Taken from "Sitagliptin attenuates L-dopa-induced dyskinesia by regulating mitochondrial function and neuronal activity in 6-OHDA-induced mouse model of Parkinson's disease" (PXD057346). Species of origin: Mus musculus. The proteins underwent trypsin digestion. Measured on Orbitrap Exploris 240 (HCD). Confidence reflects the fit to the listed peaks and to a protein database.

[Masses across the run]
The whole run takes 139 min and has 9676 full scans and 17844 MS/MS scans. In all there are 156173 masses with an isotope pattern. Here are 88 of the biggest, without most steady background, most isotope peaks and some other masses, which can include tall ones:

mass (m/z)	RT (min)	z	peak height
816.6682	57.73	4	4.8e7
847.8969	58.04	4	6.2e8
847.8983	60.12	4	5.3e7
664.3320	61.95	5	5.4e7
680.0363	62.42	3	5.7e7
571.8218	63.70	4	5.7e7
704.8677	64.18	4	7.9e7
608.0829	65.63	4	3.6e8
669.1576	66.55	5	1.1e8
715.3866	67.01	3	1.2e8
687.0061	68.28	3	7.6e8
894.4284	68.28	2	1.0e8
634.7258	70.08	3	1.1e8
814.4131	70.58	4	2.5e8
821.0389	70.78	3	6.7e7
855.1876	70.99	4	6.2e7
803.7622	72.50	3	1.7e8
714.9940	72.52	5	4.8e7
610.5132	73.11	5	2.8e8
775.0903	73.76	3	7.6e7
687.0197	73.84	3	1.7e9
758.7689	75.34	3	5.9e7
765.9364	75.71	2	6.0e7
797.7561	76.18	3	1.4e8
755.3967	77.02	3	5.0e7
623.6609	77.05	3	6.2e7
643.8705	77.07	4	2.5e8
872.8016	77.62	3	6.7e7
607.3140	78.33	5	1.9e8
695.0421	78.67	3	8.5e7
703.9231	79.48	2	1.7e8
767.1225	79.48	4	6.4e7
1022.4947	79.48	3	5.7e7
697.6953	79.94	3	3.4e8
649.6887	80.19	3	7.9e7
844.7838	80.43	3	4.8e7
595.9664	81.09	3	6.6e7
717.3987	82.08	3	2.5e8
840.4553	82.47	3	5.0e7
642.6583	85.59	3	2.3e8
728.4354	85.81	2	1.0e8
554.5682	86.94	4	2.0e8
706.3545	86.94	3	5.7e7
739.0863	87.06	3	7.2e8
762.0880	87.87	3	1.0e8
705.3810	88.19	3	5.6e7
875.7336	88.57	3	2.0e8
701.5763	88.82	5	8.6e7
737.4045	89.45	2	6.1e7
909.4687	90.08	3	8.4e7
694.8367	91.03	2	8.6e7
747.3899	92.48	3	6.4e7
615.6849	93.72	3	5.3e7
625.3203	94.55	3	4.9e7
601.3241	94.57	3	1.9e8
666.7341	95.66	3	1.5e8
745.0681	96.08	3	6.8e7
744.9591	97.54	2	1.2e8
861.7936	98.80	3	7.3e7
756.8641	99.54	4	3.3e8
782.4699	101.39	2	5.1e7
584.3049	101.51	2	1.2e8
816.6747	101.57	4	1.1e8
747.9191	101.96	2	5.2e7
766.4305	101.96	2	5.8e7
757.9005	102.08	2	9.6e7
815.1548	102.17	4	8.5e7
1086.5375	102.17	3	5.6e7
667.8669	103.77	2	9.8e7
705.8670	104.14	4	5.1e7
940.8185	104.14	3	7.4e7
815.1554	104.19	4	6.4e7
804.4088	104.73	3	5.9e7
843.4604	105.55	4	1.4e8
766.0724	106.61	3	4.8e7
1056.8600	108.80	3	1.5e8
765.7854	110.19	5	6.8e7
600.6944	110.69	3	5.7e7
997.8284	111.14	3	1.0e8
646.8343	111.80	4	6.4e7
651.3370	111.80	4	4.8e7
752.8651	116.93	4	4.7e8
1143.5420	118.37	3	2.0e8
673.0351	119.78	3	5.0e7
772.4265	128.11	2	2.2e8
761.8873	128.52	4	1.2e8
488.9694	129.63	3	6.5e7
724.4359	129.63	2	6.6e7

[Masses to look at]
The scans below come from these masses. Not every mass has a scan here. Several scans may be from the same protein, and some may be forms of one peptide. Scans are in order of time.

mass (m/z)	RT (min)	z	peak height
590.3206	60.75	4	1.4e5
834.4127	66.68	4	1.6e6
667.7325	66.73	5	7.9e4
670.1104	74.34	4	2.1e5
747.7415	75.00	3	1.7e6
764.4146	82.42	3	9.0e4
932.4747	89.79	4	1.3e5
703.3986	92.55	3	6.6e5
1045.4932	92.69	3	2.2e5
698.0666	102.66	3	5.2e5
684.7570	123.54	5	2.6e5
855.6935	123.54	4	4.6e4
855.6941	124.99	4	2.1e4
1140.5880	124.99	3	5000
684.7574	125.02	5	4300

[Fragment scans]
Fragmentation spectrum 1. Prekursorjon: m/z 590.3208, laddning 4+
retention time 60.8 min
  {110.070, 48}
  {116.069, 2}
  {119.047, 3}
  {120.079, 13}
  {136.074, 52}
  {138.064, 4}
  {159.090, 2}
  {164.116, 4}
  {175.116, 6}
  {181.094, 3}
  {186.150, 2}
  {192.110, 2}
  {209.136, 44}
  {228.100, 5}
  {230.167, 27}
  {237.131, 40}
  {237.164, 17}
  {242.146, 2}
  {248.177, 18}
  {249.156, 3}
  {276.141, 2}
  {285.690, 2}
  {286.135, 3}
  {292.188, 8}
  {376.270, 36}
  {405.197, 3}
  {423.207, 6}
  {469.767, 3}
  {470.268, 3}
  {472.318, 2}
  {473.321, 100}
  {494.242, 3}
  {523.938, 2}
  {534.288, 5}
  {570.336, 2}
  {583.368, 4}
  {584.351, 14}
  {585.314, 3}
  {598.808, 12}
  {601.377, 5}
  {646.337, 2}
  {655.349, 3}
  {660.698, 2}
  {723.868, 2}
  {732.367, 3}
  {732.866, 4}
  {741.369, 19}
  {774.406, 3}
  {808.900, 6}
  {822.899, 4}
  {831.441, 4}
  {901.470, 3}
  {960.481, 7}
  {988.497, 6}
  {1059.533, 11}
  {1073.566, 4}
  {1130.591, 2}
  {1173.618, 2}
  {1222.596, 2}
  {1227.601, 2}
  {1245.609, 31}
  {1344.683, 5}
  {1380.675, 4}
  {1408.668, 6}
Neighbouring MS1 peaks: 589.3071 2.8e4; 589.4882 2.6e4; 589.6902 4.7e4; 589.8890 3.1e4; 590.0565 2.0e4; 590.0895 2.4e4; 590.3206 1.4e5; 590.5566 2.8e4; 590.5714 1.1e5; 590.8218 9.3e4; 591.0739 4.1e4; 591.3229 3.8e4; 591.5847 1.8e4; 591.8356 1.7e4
Peak annotations:
| m/z | ion |
|---|---|
| 110.07 | imm H |
| 136.07 | imm Y |
| 159.09 | imm W |
| 209.14 | a2 |
| 230.17 | intact tag |
| 237.13 | b2 |
| 237.16 | y2^2 |
| 242.15 | int. LQ |
| 286.14 | int. LGD |
| 376.27 | y1 |
| 405.20 | b3-H2O |
| 423.21 | b3 |
| 469.77 | b6^2 |
| 470.27 | b6^2 13C |
| 473.32 | y2 |
| 494.24 | b4 |
| 534.29 | b7^2 |
| 583.37 | y3-H2O |
| 584.35 | y3-NH3 |
| 598.81 | b8^2 |
| 601.38 | y3 |
| 655.35 | b9^2 |
| 732.37 | b11-H2O^2 |
| 732.87 | b11-H2O^2 13C |
| 741.37 | b11^2 |
| 822.90 | b12^2 |
Sequence: HVWASK(+229.16)EELGDYLQPK(+229.16)
Chance of being right: 0.99
Runners-up: none close

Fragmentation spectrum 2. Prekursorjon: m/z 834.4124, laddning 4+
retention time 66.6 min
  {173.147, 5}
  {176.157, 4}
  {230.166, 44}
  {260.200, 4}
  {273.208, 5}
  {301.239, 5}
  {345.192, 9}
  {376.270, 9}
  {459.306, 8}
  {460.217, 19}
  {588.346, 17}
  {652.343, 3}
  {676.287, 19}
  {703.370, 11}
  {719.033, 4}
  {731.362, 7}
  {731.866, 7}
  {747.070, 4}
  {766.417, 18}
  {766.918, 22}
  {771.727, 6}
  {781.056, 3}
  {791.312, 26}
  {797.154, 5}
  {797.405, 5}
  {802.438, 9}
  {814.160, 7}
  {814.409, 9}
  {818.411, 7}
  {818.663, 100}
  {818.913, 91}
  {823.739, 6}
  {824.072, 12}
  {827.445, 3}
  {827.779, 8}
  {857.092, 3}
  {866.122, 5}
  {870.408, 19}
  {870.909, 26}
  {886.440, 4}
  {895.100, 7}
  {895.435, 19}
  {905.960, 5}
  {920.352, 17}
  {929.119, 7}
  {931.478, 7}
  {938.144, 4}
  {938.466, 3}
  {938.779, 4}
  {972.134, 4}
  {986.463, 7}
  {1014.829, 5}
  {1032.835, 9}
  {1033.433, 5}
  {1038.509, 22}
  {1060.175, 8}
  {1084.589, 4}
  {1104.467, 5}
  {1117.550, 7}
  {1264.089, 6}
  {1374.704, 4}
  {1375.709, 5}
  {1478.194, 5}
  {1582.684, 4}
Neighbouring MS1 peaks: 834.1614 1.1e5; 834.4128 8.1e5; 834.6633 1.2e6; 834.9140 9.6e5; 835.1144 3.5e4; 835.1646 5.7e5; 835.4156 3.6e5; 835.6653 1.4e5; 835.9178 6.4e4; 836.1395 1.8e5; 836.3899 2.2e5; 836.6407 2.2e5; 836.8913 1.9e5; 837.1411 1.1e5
Peak annotations:
| m/z | ion |
|---|---|
| 230.17 | intact tag |
| 345.19 | b1 |
| 376.27 | y1 |
| 459.31 | y2-CH4SO |
| 460.22 | b2 |
| 588.35 | y3-CH4SO |
| 652.34 | y3 |
| 676.29 | b4 |
| 703.37 | y4-CH4SO |
| 731.36 | b9^2 |
| 731.87 | b9^2 13C |
| 791.31 | b5 |
| 802.44 | y5-CH4SO |
| 818.41 | precursor-CH4SO^4 |
| 823.74 | b15^3 |
| 824.07 | b15^3 13C |
| 870.41 | b11^2 |
| 870.91 | b11^2 13C |
| 895.10 | b17^3 |
| 895.44 | b17^3 13C |
| 920.35 | b6 |
| 931.48 | y6-CH4SO |
| 1033.43 | b7 |
| 1104.47 | b8 |
| 1117.55 | y7-CH4SO |
Sequence: (+229.16)-DDTDDEIAK(+229.16)YDGK(+229.16)WEVDEM(+15.99)K(+229.16)
Chance of being right: 0.99
Runners-up: none close

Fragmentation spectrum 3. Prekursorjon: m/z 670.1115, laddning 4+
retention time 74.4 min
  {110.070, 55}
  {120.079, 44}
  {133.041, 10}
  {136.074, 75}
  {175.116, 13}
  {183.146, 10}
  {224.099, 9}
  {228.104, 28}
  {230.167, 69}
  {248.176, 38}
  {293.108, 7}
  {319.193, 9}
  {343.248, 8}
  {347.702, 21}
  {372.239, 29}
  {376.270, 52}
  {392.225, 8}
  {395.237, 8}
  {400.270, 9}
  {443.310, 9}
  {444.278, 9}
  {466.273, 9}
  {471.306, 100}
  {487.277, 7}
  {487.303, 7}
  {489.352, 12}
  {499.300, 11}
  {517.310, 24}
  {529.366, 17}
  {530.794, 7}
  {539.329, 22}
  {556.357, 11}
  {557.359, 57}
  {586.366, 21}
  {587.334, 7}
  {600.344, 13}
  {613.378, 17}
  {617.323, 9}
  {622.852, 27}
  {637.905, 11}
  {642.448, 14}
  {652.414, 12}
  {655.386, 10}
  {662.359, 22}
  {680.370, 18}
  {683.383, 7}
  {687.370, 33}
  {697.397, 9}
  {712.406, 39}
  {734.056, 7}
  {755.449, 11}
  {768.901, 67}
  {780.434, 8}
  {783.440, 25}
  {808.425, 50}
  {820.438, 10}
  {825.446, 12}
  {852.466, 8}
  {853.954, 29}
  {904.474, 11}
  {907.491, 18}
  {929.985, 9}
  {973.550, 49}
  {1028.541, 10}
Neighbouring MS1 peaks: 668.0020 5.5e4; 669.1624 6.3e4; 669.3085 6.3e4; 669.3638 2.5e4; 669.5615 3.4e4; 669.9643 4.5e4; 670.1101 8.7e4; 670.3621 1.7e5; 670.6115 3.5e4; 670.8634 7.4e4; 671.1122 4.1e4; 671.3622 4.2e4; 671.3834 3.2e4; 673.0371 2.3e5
Peak annotations:
| m/z | ion |
|---|---|
| 110.07 | imm H |
| 136.07 | imm Y |
| 230.17 | intact tag |
| 376.27 | y1 |
| 395.24 | y4^2 |
| 487.28 | y6^2 |
| 499.30 | b3-H2O |
| 517.31 | b3 |
| 539.33 | y2 |
| 652.41 | y3 |
| 662.36 | b4-H2O |
| 680.37 | b4 |
| 780.43 | a5 |
| 808.43 | b5 |
| 907.49 | b6 |
| 973.55 | y6 |
Sequence: (+229.16)-TVSYQVIGEDNVAVPSHLYK(+229.16)
Chance of being right: 0.90
Runners-up: none close

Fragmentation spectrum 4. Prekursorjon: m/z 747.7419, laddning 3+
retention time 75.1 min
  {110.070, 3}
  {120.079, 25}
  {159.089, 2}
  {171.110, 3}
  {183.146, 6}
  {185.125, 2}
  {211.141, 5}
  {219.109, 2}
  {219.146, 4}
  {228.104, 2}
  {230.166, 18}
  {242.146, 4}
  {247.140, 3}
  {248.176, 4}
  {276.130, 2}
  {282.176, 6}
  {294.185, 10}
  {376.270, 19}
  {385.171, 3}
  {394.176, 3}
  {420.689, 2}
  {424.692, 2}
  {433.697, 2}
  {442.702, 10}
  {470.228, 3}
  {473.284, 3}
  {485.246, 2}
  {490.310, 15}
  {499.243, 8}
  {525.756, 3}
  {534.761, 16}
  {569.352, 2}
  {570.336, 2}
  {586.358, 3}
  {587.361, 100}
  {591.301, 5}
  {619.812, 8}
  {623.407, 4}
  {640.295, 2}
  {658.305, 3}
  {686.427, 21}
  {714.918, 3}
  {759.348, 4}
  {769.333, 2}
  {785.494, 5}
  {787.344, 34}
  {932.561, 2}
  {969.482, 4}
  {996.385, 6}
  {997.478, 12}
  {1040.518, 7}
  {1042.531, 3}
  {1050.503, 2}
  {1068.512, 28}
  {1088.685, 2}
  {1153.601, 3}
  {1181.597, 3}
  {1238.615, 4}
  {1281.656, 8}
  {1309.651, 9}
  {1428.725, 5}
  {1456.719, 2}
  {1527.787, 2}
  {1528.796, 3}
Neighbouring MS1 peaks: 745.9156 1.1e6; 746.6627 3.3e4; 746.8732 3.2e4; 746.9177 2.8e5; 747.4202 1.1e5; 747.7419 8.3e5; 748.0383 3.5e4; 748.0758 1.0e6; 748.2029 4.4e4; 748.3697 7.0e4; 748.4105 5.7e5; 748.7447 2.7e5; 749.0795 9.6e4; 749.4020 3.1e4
Peak annotations:
| m/z | ion |
|---|---|
| 120.08 | imm F |
| 171.11 | int. LG |
| 183.15 | int. PL-CO |
| 185.13 | int. LA |
| 211.14 | int. PL |
| 219.11 | int. AF |
| 219.15 | int. FV-CO |
| 230.17 | intact tag |
| 242.15 | int. ALG |
| 247.14 | int. FV |
| 276.13 | int. GAF |
| 282.18 | int. PLA |
| 294.19 | y3^2 |
| 376.27 | y1 |
| 385.17 | b7-H2O^2 |
| 394.18 | b7^2 |
| 433.70 | b8-H2O^2 |
| 442.70 | b8^2 |
| 470.23 | b4 |
| 473.28 | y2-NH3 |
| 490.31 | y2 |
| 499.24 | b9^2 |
| 525.76 | b10-H2O^2 |
| 534.76 | b10^2 |
| 569.35 | y3-H2O |
| 570.34 | y3-NH3 |
| 587.36 | y3 |
| 591.30 | b11^2 |
| 619.81 | b12^2 |
| 640.30 | b6-H2O |
| 658.31 | b6 |
| 686.43 | y4 |
| 759.35 | a7 |
| 769.33 | b7-H2O |
| 785.49 | y5 |
| 787.34 | b7 |
| 932.56 | y6 |
| 969.48 | a9 |
| 997.48 | b9 |
| 1040.52 | a10 |
| 1050.50 | b10-H2O |
| 1068.51 | b10 |
| 1153.60 | a11 |
| 1181.60 | b11 |
| 1238.62 | b12 |
| 1281.66 | a13 |
| 1309.65 | b13 |
| 1428.73 | a14 |
| 1456.72 | b14 |
Sequence: RSPESTEPLALGAFVVPNK(+229.16)
Chance of being right: 0.99
Runners-up: none close

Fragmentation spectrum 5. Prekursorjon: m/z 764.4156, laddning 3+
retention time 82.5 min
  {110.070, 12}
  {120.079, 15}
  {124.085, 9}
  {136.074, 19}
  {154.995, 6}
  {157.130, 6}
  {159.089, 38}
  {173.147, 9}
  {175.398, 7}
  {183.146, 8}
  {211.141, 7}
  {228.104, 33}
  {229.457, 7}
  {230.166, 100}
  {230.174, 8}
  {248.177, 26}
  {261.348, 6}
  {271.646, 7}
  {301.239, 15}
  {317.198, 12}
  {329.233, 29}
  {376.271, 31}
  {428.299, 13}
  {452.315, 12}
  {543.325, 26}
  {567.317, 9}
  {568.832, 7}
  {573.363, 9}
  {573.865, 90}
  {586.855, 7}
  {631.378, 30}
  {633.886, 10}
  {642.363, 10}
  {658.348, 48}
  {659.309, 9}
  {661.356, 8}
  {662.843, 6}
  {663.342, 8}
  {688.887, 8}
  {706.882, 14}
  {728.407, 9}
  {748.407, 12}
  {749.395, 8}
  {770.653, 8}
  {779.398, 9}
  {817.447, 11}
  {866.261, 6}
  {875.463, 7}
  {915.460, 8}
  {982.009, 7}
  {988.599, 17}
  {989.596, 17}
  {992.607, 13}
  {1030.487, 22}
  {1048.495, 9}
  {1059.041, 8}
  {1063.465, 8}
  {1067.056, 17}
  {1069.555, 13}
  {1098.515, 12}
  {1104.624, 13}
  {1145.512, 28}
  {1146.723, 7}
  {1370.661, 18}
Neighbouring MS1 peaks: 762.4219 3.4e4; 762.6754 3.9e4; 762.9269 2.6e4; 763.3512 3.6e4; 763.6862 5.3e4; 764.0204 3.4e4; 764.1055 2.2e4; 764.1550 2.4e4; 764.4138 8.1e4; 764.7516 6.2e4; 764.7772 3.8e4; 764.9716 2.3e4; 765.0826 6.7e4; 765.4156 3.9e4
Peak annotations:
| m/z | ion |
|---|---|
| 159.09 | imm W |
| 230.17 | intact tag |
| 301.24 | a1 |
| 329.23 | b1 |
| 376.27 | y1 |
| 428.30 | b2 |
| 452.32 | y4^2 |
| 543.33 | b3 |
| 573.87 | y6^2 |
| 631.38 | y7^2 |
| 658.35 | b4 |
| 688.89 | y8^2 |
| 817.45 | y10^2 |
| 915.46 | b6 |
| 982.01 | y13^2 |
| 1030.49 | b7 |
| 1145.51 | b8 |
| 1146.72 | y6 |
Sequence: (+229.16)-VVDDWAN(+0.98)DGWGLK(+229.16)K(+229.16)
Chance of being right: 0.99
Runners-up: none close

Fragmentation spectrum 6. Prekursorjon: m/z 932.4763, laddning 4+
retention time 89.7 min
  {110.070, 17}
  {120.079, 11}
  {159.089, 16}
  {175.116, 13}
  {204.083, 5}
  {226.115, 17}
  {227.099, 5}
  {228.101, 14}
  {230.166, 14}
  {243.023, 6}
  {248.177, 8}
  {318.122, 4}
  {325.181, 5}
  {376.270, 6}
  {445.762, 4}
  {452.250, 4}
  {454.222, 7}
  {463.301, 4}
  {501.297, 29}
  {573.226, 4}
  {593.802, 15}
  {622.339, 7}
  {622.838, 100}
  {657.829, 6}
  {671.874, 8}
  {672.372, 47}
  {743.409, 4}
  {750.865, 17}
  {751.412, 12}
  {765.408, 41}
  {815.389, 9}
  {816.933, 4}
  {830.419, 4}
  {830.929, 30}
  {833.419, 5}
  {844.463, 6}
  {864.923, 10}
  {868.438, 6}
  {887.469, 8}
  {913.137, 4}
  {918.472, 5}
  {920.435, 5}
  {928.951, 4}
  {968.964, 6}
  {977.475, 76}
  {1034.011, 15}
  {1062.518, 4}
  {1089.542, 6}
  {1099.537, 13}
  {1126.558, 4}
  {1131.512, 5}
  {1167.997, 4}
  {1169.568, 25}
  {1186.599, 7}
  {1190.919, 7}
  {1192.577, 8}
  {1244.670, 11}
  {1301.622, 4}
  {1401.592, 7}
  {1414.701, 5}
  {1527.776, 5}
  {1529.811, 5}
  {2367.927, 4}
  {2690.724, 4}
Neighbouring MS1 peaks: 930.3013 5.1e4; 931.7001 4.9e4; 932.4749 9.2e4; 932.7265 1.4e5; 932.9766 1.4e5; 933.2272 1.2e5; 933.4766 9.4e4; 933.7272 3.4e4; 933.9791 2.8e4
Peak annotations:
| m/z | ion |
|---|---|
| 159.09 | imm W |
| 175.12 | y1 |
| 226.12 | int. PQ |
| 230.17 | intact tag |
| 318.12 | int. WM |
| 325.18 | int. PQV |
| 452.25 | y8^2 |
| 454.22 | int. PQVE |
| 501.30 | b5^2 |
| 593.80 | y11^2 |
| 622.84 | b7^2 |
| 657.83 | y12^2 |
| 672.37 | b8^2 |
| 750.87 | y13^2 |
| 765.41 | b9^2 |
| 815.39 | y14^2 |
| 830.93 | b10^2 |
| 864.92 | y15^2 |
| 887.47 | b11^2 |
| 920.44 | y16-NH3^2 |
| 928.95 | y16^2 |
| 968.96 | y17-NH3^2 |
| 977.48 | y17^2 |
| 1034.01 | y18^2 |
| 1089.54 | y10 |
| 1099.54 | y19^2 |
| 1169.57 | y11-NH3 |
| 1186.60 | y11 |
| 1192.58 | y20^2 |
| 1244.67 | b7 |
| 1529.81 | b9 |
Sequence: (+229.16)-EK(+229.16)LGDQDVWMLPQVEWQPGETLRGTAER
Chance of being right: 0.90
Runners-up: none close

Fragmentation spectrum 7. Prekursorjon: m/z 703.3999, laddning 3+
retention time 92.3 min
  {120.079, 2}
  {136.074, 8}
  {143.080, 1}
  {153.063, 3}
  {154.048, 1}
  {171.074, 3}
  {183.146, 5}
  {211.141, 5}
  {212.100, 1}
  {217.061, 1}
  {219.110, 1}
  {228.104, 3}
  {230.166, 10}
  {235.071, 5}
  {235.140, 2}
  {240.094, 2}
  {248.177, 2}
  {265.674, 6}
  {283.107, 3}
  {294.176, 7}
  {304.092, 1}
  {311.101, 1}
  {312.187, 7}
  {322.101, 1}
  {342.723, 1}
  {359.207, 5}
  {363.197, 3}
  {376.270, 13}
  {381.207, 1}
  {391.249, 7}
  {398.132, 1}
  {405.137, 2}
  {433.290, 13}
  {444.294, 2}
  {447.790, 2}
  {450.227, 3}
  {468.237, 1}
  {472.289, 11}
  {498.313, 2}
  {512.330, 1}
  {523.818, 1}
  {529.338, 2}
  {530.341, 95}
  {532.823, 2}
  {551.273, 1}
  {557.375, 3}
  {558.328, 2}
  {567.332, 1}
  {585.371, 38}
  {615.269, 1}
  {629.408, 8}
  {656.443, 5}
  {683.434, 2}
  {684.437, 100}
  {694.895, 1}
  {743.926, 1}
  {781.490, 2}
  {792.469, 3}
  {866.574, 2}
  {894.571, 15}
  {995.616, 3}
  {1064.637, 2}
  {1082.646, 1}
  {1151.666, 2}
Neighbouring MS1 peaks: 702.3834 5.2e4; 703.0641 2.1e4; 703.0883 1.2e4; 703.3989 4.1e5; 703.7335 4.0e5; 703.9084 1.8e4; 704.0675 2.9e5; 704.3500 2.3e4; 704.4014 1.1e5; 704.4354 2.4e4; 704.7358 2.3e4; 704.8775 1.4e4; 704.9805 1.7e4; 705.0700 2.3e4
Peak annotations:
| m/z | ion |
|---|---|
| 136.07 | imm Y |
| 183.15 | int. PL-CO |
| 211.14 | int. PL |
| 217.06 | int. SM(+15.99)-H2O |
| 230.17 | intact tag |
| 235.07 | int. SM(+15.99) |
| 265.67 | y3^2 |
| 283.11 | int. M(+15.99)Y-CO |
| 294.18 | int. PLT-H2O |
| 304.09 | int. SSM(+15.99)-H2O |
| 311.10 | int. M(+15.99)Y |
| 312.19 | int. PLT |
| 322.10 | int. SSM(+15.99) |
| 359.21 | b1 |
| 376.27 | y1 |
| 398.13 | int. SM(+15.99)Y |
| 433.29 | y2 |
| 444.29 | a2 |
| 472.29 | b2 |
| 512.33 | y3-H2O |
| 530.34 | y3 |
| 557.38 | a3 |
| 585.37 | b3 |
| 629.41 | y4 |
| 656.44 | a4 |
| 684.44 | b4 |
| 781.49 | b5 |
| 792.47 | y5 |
| 866.57 | a6 |
| 894.57 | b6 |
| 995.62 | b7 |
| 1064.64 | b8-H2O |
| 1082.65 | b8 |
| 1151.67 | b9-H2O |
Sequence: (+229.16)-ELLVPLTSSM(+15.99)YVPGK(+229.16)
Chance of being right: 0.99
Runners-up: none close

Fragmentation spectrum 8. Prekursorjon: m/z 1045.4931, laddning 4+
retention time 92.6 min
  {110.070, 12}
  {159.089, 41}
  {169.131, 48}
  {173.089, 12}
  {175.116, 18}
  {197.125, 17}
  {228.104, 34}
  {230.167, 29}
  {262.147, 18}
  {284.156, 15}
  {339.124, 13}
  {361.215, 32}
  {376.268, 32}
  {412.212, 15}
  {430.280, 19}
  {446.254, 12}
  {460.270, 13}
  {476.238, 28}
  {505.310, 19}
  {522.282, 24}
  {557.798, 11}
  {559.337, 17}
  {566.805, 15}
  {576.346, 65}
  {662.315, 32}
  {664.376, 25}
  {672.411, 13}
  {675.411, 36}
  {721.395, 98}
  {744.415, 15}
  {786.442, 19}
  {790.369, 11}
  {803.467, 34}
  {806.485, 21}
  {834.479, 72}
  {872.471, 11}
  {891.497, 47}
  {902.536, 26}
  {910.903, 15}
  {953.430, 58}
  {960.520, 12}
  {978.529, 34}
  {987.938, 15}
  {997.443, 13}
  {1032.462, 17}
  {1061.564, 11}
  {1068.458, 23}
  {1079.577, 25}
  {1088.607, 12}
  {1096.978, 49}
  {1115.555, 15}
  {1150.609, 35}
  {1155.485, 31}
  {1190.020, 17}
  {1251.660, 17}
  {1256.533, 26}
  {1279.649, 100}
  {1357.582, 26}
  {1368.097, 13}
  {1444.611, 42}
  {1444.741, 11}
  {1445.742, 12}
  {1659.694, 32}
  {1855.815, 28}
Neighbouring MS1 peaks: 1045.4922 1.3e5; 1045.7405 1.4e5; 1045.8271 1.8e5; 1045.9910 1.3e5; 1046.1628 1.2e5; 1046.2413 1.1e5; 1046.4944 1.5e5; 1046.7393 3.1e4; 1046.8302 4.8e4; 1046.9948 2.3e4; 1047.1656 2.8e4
Peak annotations:
| m/z | ion |
|---|---|
| 110.07 | imm H |
| 159.09 | imm W |
| 230.17 | intact tag |
| 376.27 | y1 |
| 460.27 | b2 |
| 505.31 | y2 |
| 559.34 | b3 |
| 576.35 | y3 |
| 675.41 | y4 |
| 744.42 | b6 |
| 786.44 | y5-NH3 |
| 803.47 | y5 |
| 872.47 | b7 |
| 902.54 | y6 |
| 910.90 | b16^2 |
| 987.94 | b18-H2O^2 |
| 1032.46 | b19^2 |
| 1088.61 | y7 |
| 1096.98 | b20^2 |
| 1115.56 | b10 |
| 1190.02 | b21^2 |
| 1368.10 | b24^2 |
| 1444.74 | y11 |
| 1445.74 | y11 13C |
Sequence: (+229.16)-MVVGGAQAGDSGTYHC(+57.02)TAAEWIQDPDGSWVQVAEK(+229.16)
Chance of being right: 0.90
Runners-up: none close
Probable co-eluting peptide: (+229.16)-SIFSGIGSTAEPVSQSTTSDYQWDVSR, charge 3, m/z 1045.49; its peaks: y1 175.12, y2 262.15, y3 361.22, b2 430.28, y4 476.24, y5 662.32, b4 664.38, b5 721.40, y6 790.37, b6 834.48, b7 891.50, y7 953.43, b8 978.53, y8 1068.46, b9 1079.58, b10 1150.61, y9 1155.49, y10 1256.53, b11 1279.65, y11 1357.58, y12 1444.61, y14 1659.69, y16 1855.82

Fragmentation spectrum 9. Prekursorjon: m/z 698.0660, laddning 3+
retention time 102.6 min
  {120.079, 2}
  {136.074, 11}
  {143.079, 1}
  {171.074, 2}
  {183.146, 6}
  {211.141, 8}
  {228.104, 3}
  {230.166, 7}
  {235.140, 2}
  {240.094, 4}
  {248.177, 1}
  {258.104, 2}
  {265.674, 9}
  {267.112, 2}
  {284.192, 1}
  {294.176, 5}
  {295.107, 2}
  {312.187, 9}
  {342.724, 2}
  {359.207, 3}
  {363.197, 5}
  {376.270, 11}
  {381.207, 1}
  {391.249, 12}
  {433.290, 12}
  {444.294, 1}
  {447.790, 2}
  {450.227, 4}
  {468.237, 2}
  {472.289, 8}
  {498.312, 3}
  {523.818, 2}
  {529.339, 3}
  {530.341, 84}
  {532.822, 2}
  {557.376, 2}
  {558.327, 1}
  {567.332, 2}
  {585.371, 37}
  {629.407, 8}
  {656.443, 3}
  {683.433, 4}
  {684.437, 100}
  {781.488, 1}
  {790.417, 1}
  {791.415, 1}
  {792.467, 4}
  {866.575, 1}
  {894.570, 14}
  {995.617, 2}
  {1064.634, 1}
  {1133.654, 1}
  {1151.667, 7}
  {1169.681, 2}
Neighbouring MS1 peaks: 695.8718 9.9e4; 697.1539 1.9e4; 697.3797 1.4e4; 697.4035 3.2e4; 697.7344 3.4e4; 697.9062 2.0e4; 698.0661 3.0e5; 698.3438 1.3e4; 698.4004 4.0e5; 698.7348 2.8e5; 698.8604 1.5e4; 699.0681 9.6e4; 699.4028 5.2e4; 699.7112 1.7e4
Relative to scan 7, this peptide measures about 16.00 Da lighter. The peaks in common include scan 7's b6, b7, y1, y2, y3, y3^2, y4 and y5.
Peak annotations:
| m/z | ion |
|---|---|
| 136.07 | imm Y |
| 183.15 | int. PL-CO |
| 211.14 | int. PL |
| 230.17 | intact tag |
| 265.67 | y3^2 |
| 267.11 | int. MY-CO |
| 294.18 | int. PLT-H2O |
| 295.11 | int. MY |
| 312.19 | int. PLT |
| 359.21 | b1 |
| 376.27 | y1 |
| 433.29 | y2 |
| 444.29 | a2 |
| 472.29 | b2 |
| 530.34 | y3 |
| 557.38 | a3 |
| 585.37 | b3 |
| 629.41 | y4 |
| 656.44 | a4 |
| 684.44 | b4 |
| 781.49 | b5 |
| 792.47 | y5 |
| 866.58 | a6 |
| 894.57 | b6 |
| 995.62 | b7 |
| 1064.63 | b8-H2O |
| 1151.67 | b9-H2O |
| 1169.68 | b9 |
Sequence: (+229.16)-ELLVPLTSSMYVPGK(+229.16)
Chance of being right: 0.99
Runners-up: none close

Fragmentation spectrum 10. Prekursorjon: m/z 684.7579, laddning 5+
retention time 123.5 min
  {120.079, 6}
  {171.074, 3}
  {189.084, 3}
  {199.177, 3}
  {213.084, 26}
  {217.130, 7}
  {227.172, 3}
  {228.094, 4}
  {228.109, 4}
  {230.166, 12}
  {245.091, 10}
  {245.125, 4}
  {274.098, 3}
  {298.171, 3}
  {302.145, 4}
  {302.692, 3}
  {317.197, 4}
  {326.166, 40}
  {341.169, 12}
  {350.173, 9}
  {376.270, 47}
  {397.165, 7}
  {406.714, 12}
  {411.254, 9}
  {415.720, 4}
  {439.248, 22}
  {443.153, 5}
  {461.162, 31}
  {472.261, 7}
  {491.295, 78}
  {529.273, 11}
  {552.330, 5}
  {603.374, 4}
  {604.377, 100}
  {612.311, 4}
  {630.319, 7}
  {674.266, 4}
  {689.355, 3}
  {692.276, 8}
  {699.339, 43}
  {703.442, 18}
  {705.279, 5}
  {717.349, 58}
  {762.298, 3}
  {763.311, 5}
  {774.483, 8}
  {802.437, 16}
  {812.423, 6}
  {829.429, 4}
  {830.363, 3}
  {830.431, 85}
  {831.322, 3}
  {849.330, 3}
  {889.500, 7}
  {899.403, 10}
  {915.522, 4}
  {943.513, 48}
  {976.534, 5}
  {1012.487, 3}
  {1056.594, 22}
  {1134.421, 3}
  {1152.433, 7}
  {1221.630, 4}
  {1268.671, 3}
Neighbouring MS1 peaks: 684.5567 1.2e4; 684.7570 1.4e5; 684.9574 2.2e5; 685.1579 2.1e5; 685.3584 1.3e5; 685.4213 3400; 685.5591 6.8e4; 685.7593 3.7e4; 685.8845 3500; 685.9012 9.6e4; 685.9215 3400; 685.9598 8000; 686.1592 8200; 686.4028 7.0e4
Peak annotations:
| m/z | ion |
|---|---|
| 120.08 | imm F |
| 171.07 | int. TS-H2O |
| 189.08 | int. TS |
| 199.18 | int. LL-CO |
| 213.08 | int. PD |
| 217.13 | int. PF-CO |
| 227.17 | int. LL |
| 230.17 | intact tag |
| 245.09 | int. PM(+15.99) |
| 245.13 | int. PF |
| 274.10 | int. SDA |
| 302.15 | int. PFG |
| 302.69 | y3^2 |
| 317.20 | b1 |
| 326.17 | int. LPD |
| 376.27 | y1 |
| 439.25 | int. LLPD |
| 461.16 | int. PM(+15.99)TD |
| 491.30 | y2 |
| 529.27 | b3 |
| 604.38 | y3 |
| 612.31 | b4-H2O |
| 630.32 | b4 |
| 689.36 | a5 |
| 699.34 | b5-H2O |
| 703.44 | y4 |
| 705.28 | int. PM(+15.99)TDPF |
| 717.35 | b5 |
| 774.48 | y5 |
| 802.44 | a6 |
| 812.42 | b6-H2O |
| 830.43 | b6 |
| 889.50 | y6 |
| 915.52 | a7 |
| 943.51 | b7 |
| 976.53 | y7 |
| 1056.59 | b8 |
| 1221.63 | y10 |
| 1268.67 | b10 |
Sequence: (+229.16)-SPDTSLLLPDLLPM(+15.99)TDPFGSTSDAVIDK(+229.16)
Chance of being right: 0.99
Runners-up: none close

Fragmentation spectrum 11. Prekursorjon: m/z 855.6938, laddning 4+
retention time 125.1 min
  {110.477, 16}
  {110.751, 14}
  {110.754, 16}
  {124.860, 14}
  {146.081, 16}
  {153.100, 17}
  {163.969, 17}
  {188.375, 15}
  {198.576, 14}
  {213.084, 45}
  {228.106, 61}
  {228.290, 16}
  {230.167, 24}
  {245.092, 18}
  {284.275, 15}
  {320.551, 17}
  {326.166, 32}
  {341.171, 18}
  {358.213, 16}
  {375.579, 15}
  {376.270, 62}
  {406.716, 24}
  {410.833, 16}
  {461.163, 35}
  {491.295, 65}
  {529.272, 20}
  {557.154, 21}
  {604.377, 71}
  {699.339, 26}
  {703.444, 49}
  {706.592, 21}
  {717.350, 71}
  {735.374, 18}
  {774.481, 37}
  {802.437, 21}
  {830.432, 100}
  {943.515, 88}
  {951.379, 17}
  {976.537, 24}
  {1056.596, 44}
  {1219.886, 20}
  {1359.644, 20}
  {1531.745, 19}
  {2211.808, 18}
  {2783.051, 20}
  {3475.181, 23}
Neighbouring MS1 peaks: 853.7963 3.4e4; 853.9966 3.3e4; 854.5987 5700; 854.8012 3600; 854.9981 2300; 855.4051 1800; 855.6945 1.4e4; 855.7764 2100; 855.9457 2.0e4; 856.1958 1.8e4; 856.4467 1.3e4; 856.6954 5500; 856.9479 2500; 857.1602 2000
The same neutral mass as scan 10, at another charge, but 2 min later. Recurring here: scan 10's b7, b8, y1, y2, y3, y4, y5 and y7.
Peak annotations:
| m/z | ion |
|---|---|
| 213.08 | int. PD |
| 230.17 | intact tag |
| 245.09 | int. PM(+15.99) |
| 326.17 | int. LPD |
| 376.27 | y1 |
| 461.16 | int. PM(+15.99)TD |
| 491.30 | y2 |
| 529.27 | b3 |
| 604.38 | y3 |
| 699.34 | b5-H2O |
| 703.44 | y4 |
| 717.35 | b5 |
| 774.48 | y5 |
| 802.44 | a6 |
| 830.43 | b6 |
| 943.52 | b7 |
| 976.54 | y7 |
| 1056.60 | b8 |
Sequence: (+229.16)-SPDTSLLLPDLLPM(+15.99)TDPFGSTSDAVIDK(+229.16)
Chance of being right: 0.90
Runners-up: none close

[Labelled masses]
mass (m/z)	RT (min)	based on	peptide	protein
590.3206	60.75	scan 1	HVWASK(+229.16)EELGDYLQPK(+229.16)	Mrpl46
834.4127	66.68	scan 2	(+229.16)-DDTDDEIAK(+229.16)YDGK(+229.16)WEVDEM(+15.99)K(+229.16)	Canx
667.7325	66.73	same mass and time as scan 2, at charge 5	(+229.16)-DDTDDEIAK(+229.16)YDGK(+229.16)WEVDEM(+15.99)K(+229.16)	Canx
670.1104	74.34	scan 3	(+229.16)-TVSYQVIGEDNVAVPSHLYK(+229.16)	Exog
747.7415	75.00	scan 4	RSPESTEPLALGAFVVPNK(+229.16)	Exog
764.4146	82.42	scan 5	(+229.16)-VVDDWAN(+0.98)DGWGLK(+229.16)K(+229.16)	Canx
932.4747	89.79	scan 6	(+229.16)-EK(+229.16)LGDQDVWMLPQVEWQPGETLRGTAER	Mrpl46
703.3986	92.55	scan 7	(+229.16)-ELLVPLTSSM(+15.99)YVPGK(+229.16)	Pfdn5
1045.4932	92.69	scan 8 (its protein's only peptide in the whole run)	(+229.16)-MVVGGAQAGDSGTYHC(+57.02)TAAEWIQDPDGSWVQVAEK(+229.16)	Igsf8 (rests on one peptide)
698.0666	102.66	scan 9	(+229.16)-ELLVPLTSSMYVPGK(+229.16)	Pfdn5
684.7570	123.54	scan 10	(+229.16)-SPDTSLLLPDLLPM(+15.99)TDPFGSTSDAVIDK(+229.16)	Aak1
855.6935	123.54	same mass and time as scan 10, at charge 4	(+229.16)-SPDTSLLLPDLLPM(+15.99)TDPFGSTSDAVIDK(+229.16)	Aak1
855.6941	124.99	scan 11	(+229.16)-SPDTSLLLPDLLPM(+15.99)TDPFGSTSDAVIDK(+229.16)	Aak1
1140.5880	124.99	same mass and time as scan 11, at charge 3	(+229.16)-SPDTSLLLPDLLPM(+15.99)TDPFGSTSDAVIDK(+229.16)	Aak1
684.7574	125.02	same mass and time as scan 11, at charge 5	(+229.16)-SPDTSLLLPDLLPM(+15.99)TDPFGSTSDAVIDK(+229.16)	Aak1

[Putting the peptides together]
- Scans 1 and 6: 2 peptides of Large ribosomal subunit protein mL46 (Mrpl46, Q9EQI8). These scans cover residues 161-188 and 250-265 of its 283 residues.
- Scans 2 and 5: 2 peptides of Calnexin (Canx, P35564). These scans cover residues 92-111 and 447-460 of its 591 residues.
- Scans 3 and 4: 2 peptides of Nuclease EXOG, mitochondrial (Exog, Q8C163). These scans cover residues 211-230 and 236-254 of its 368 residues.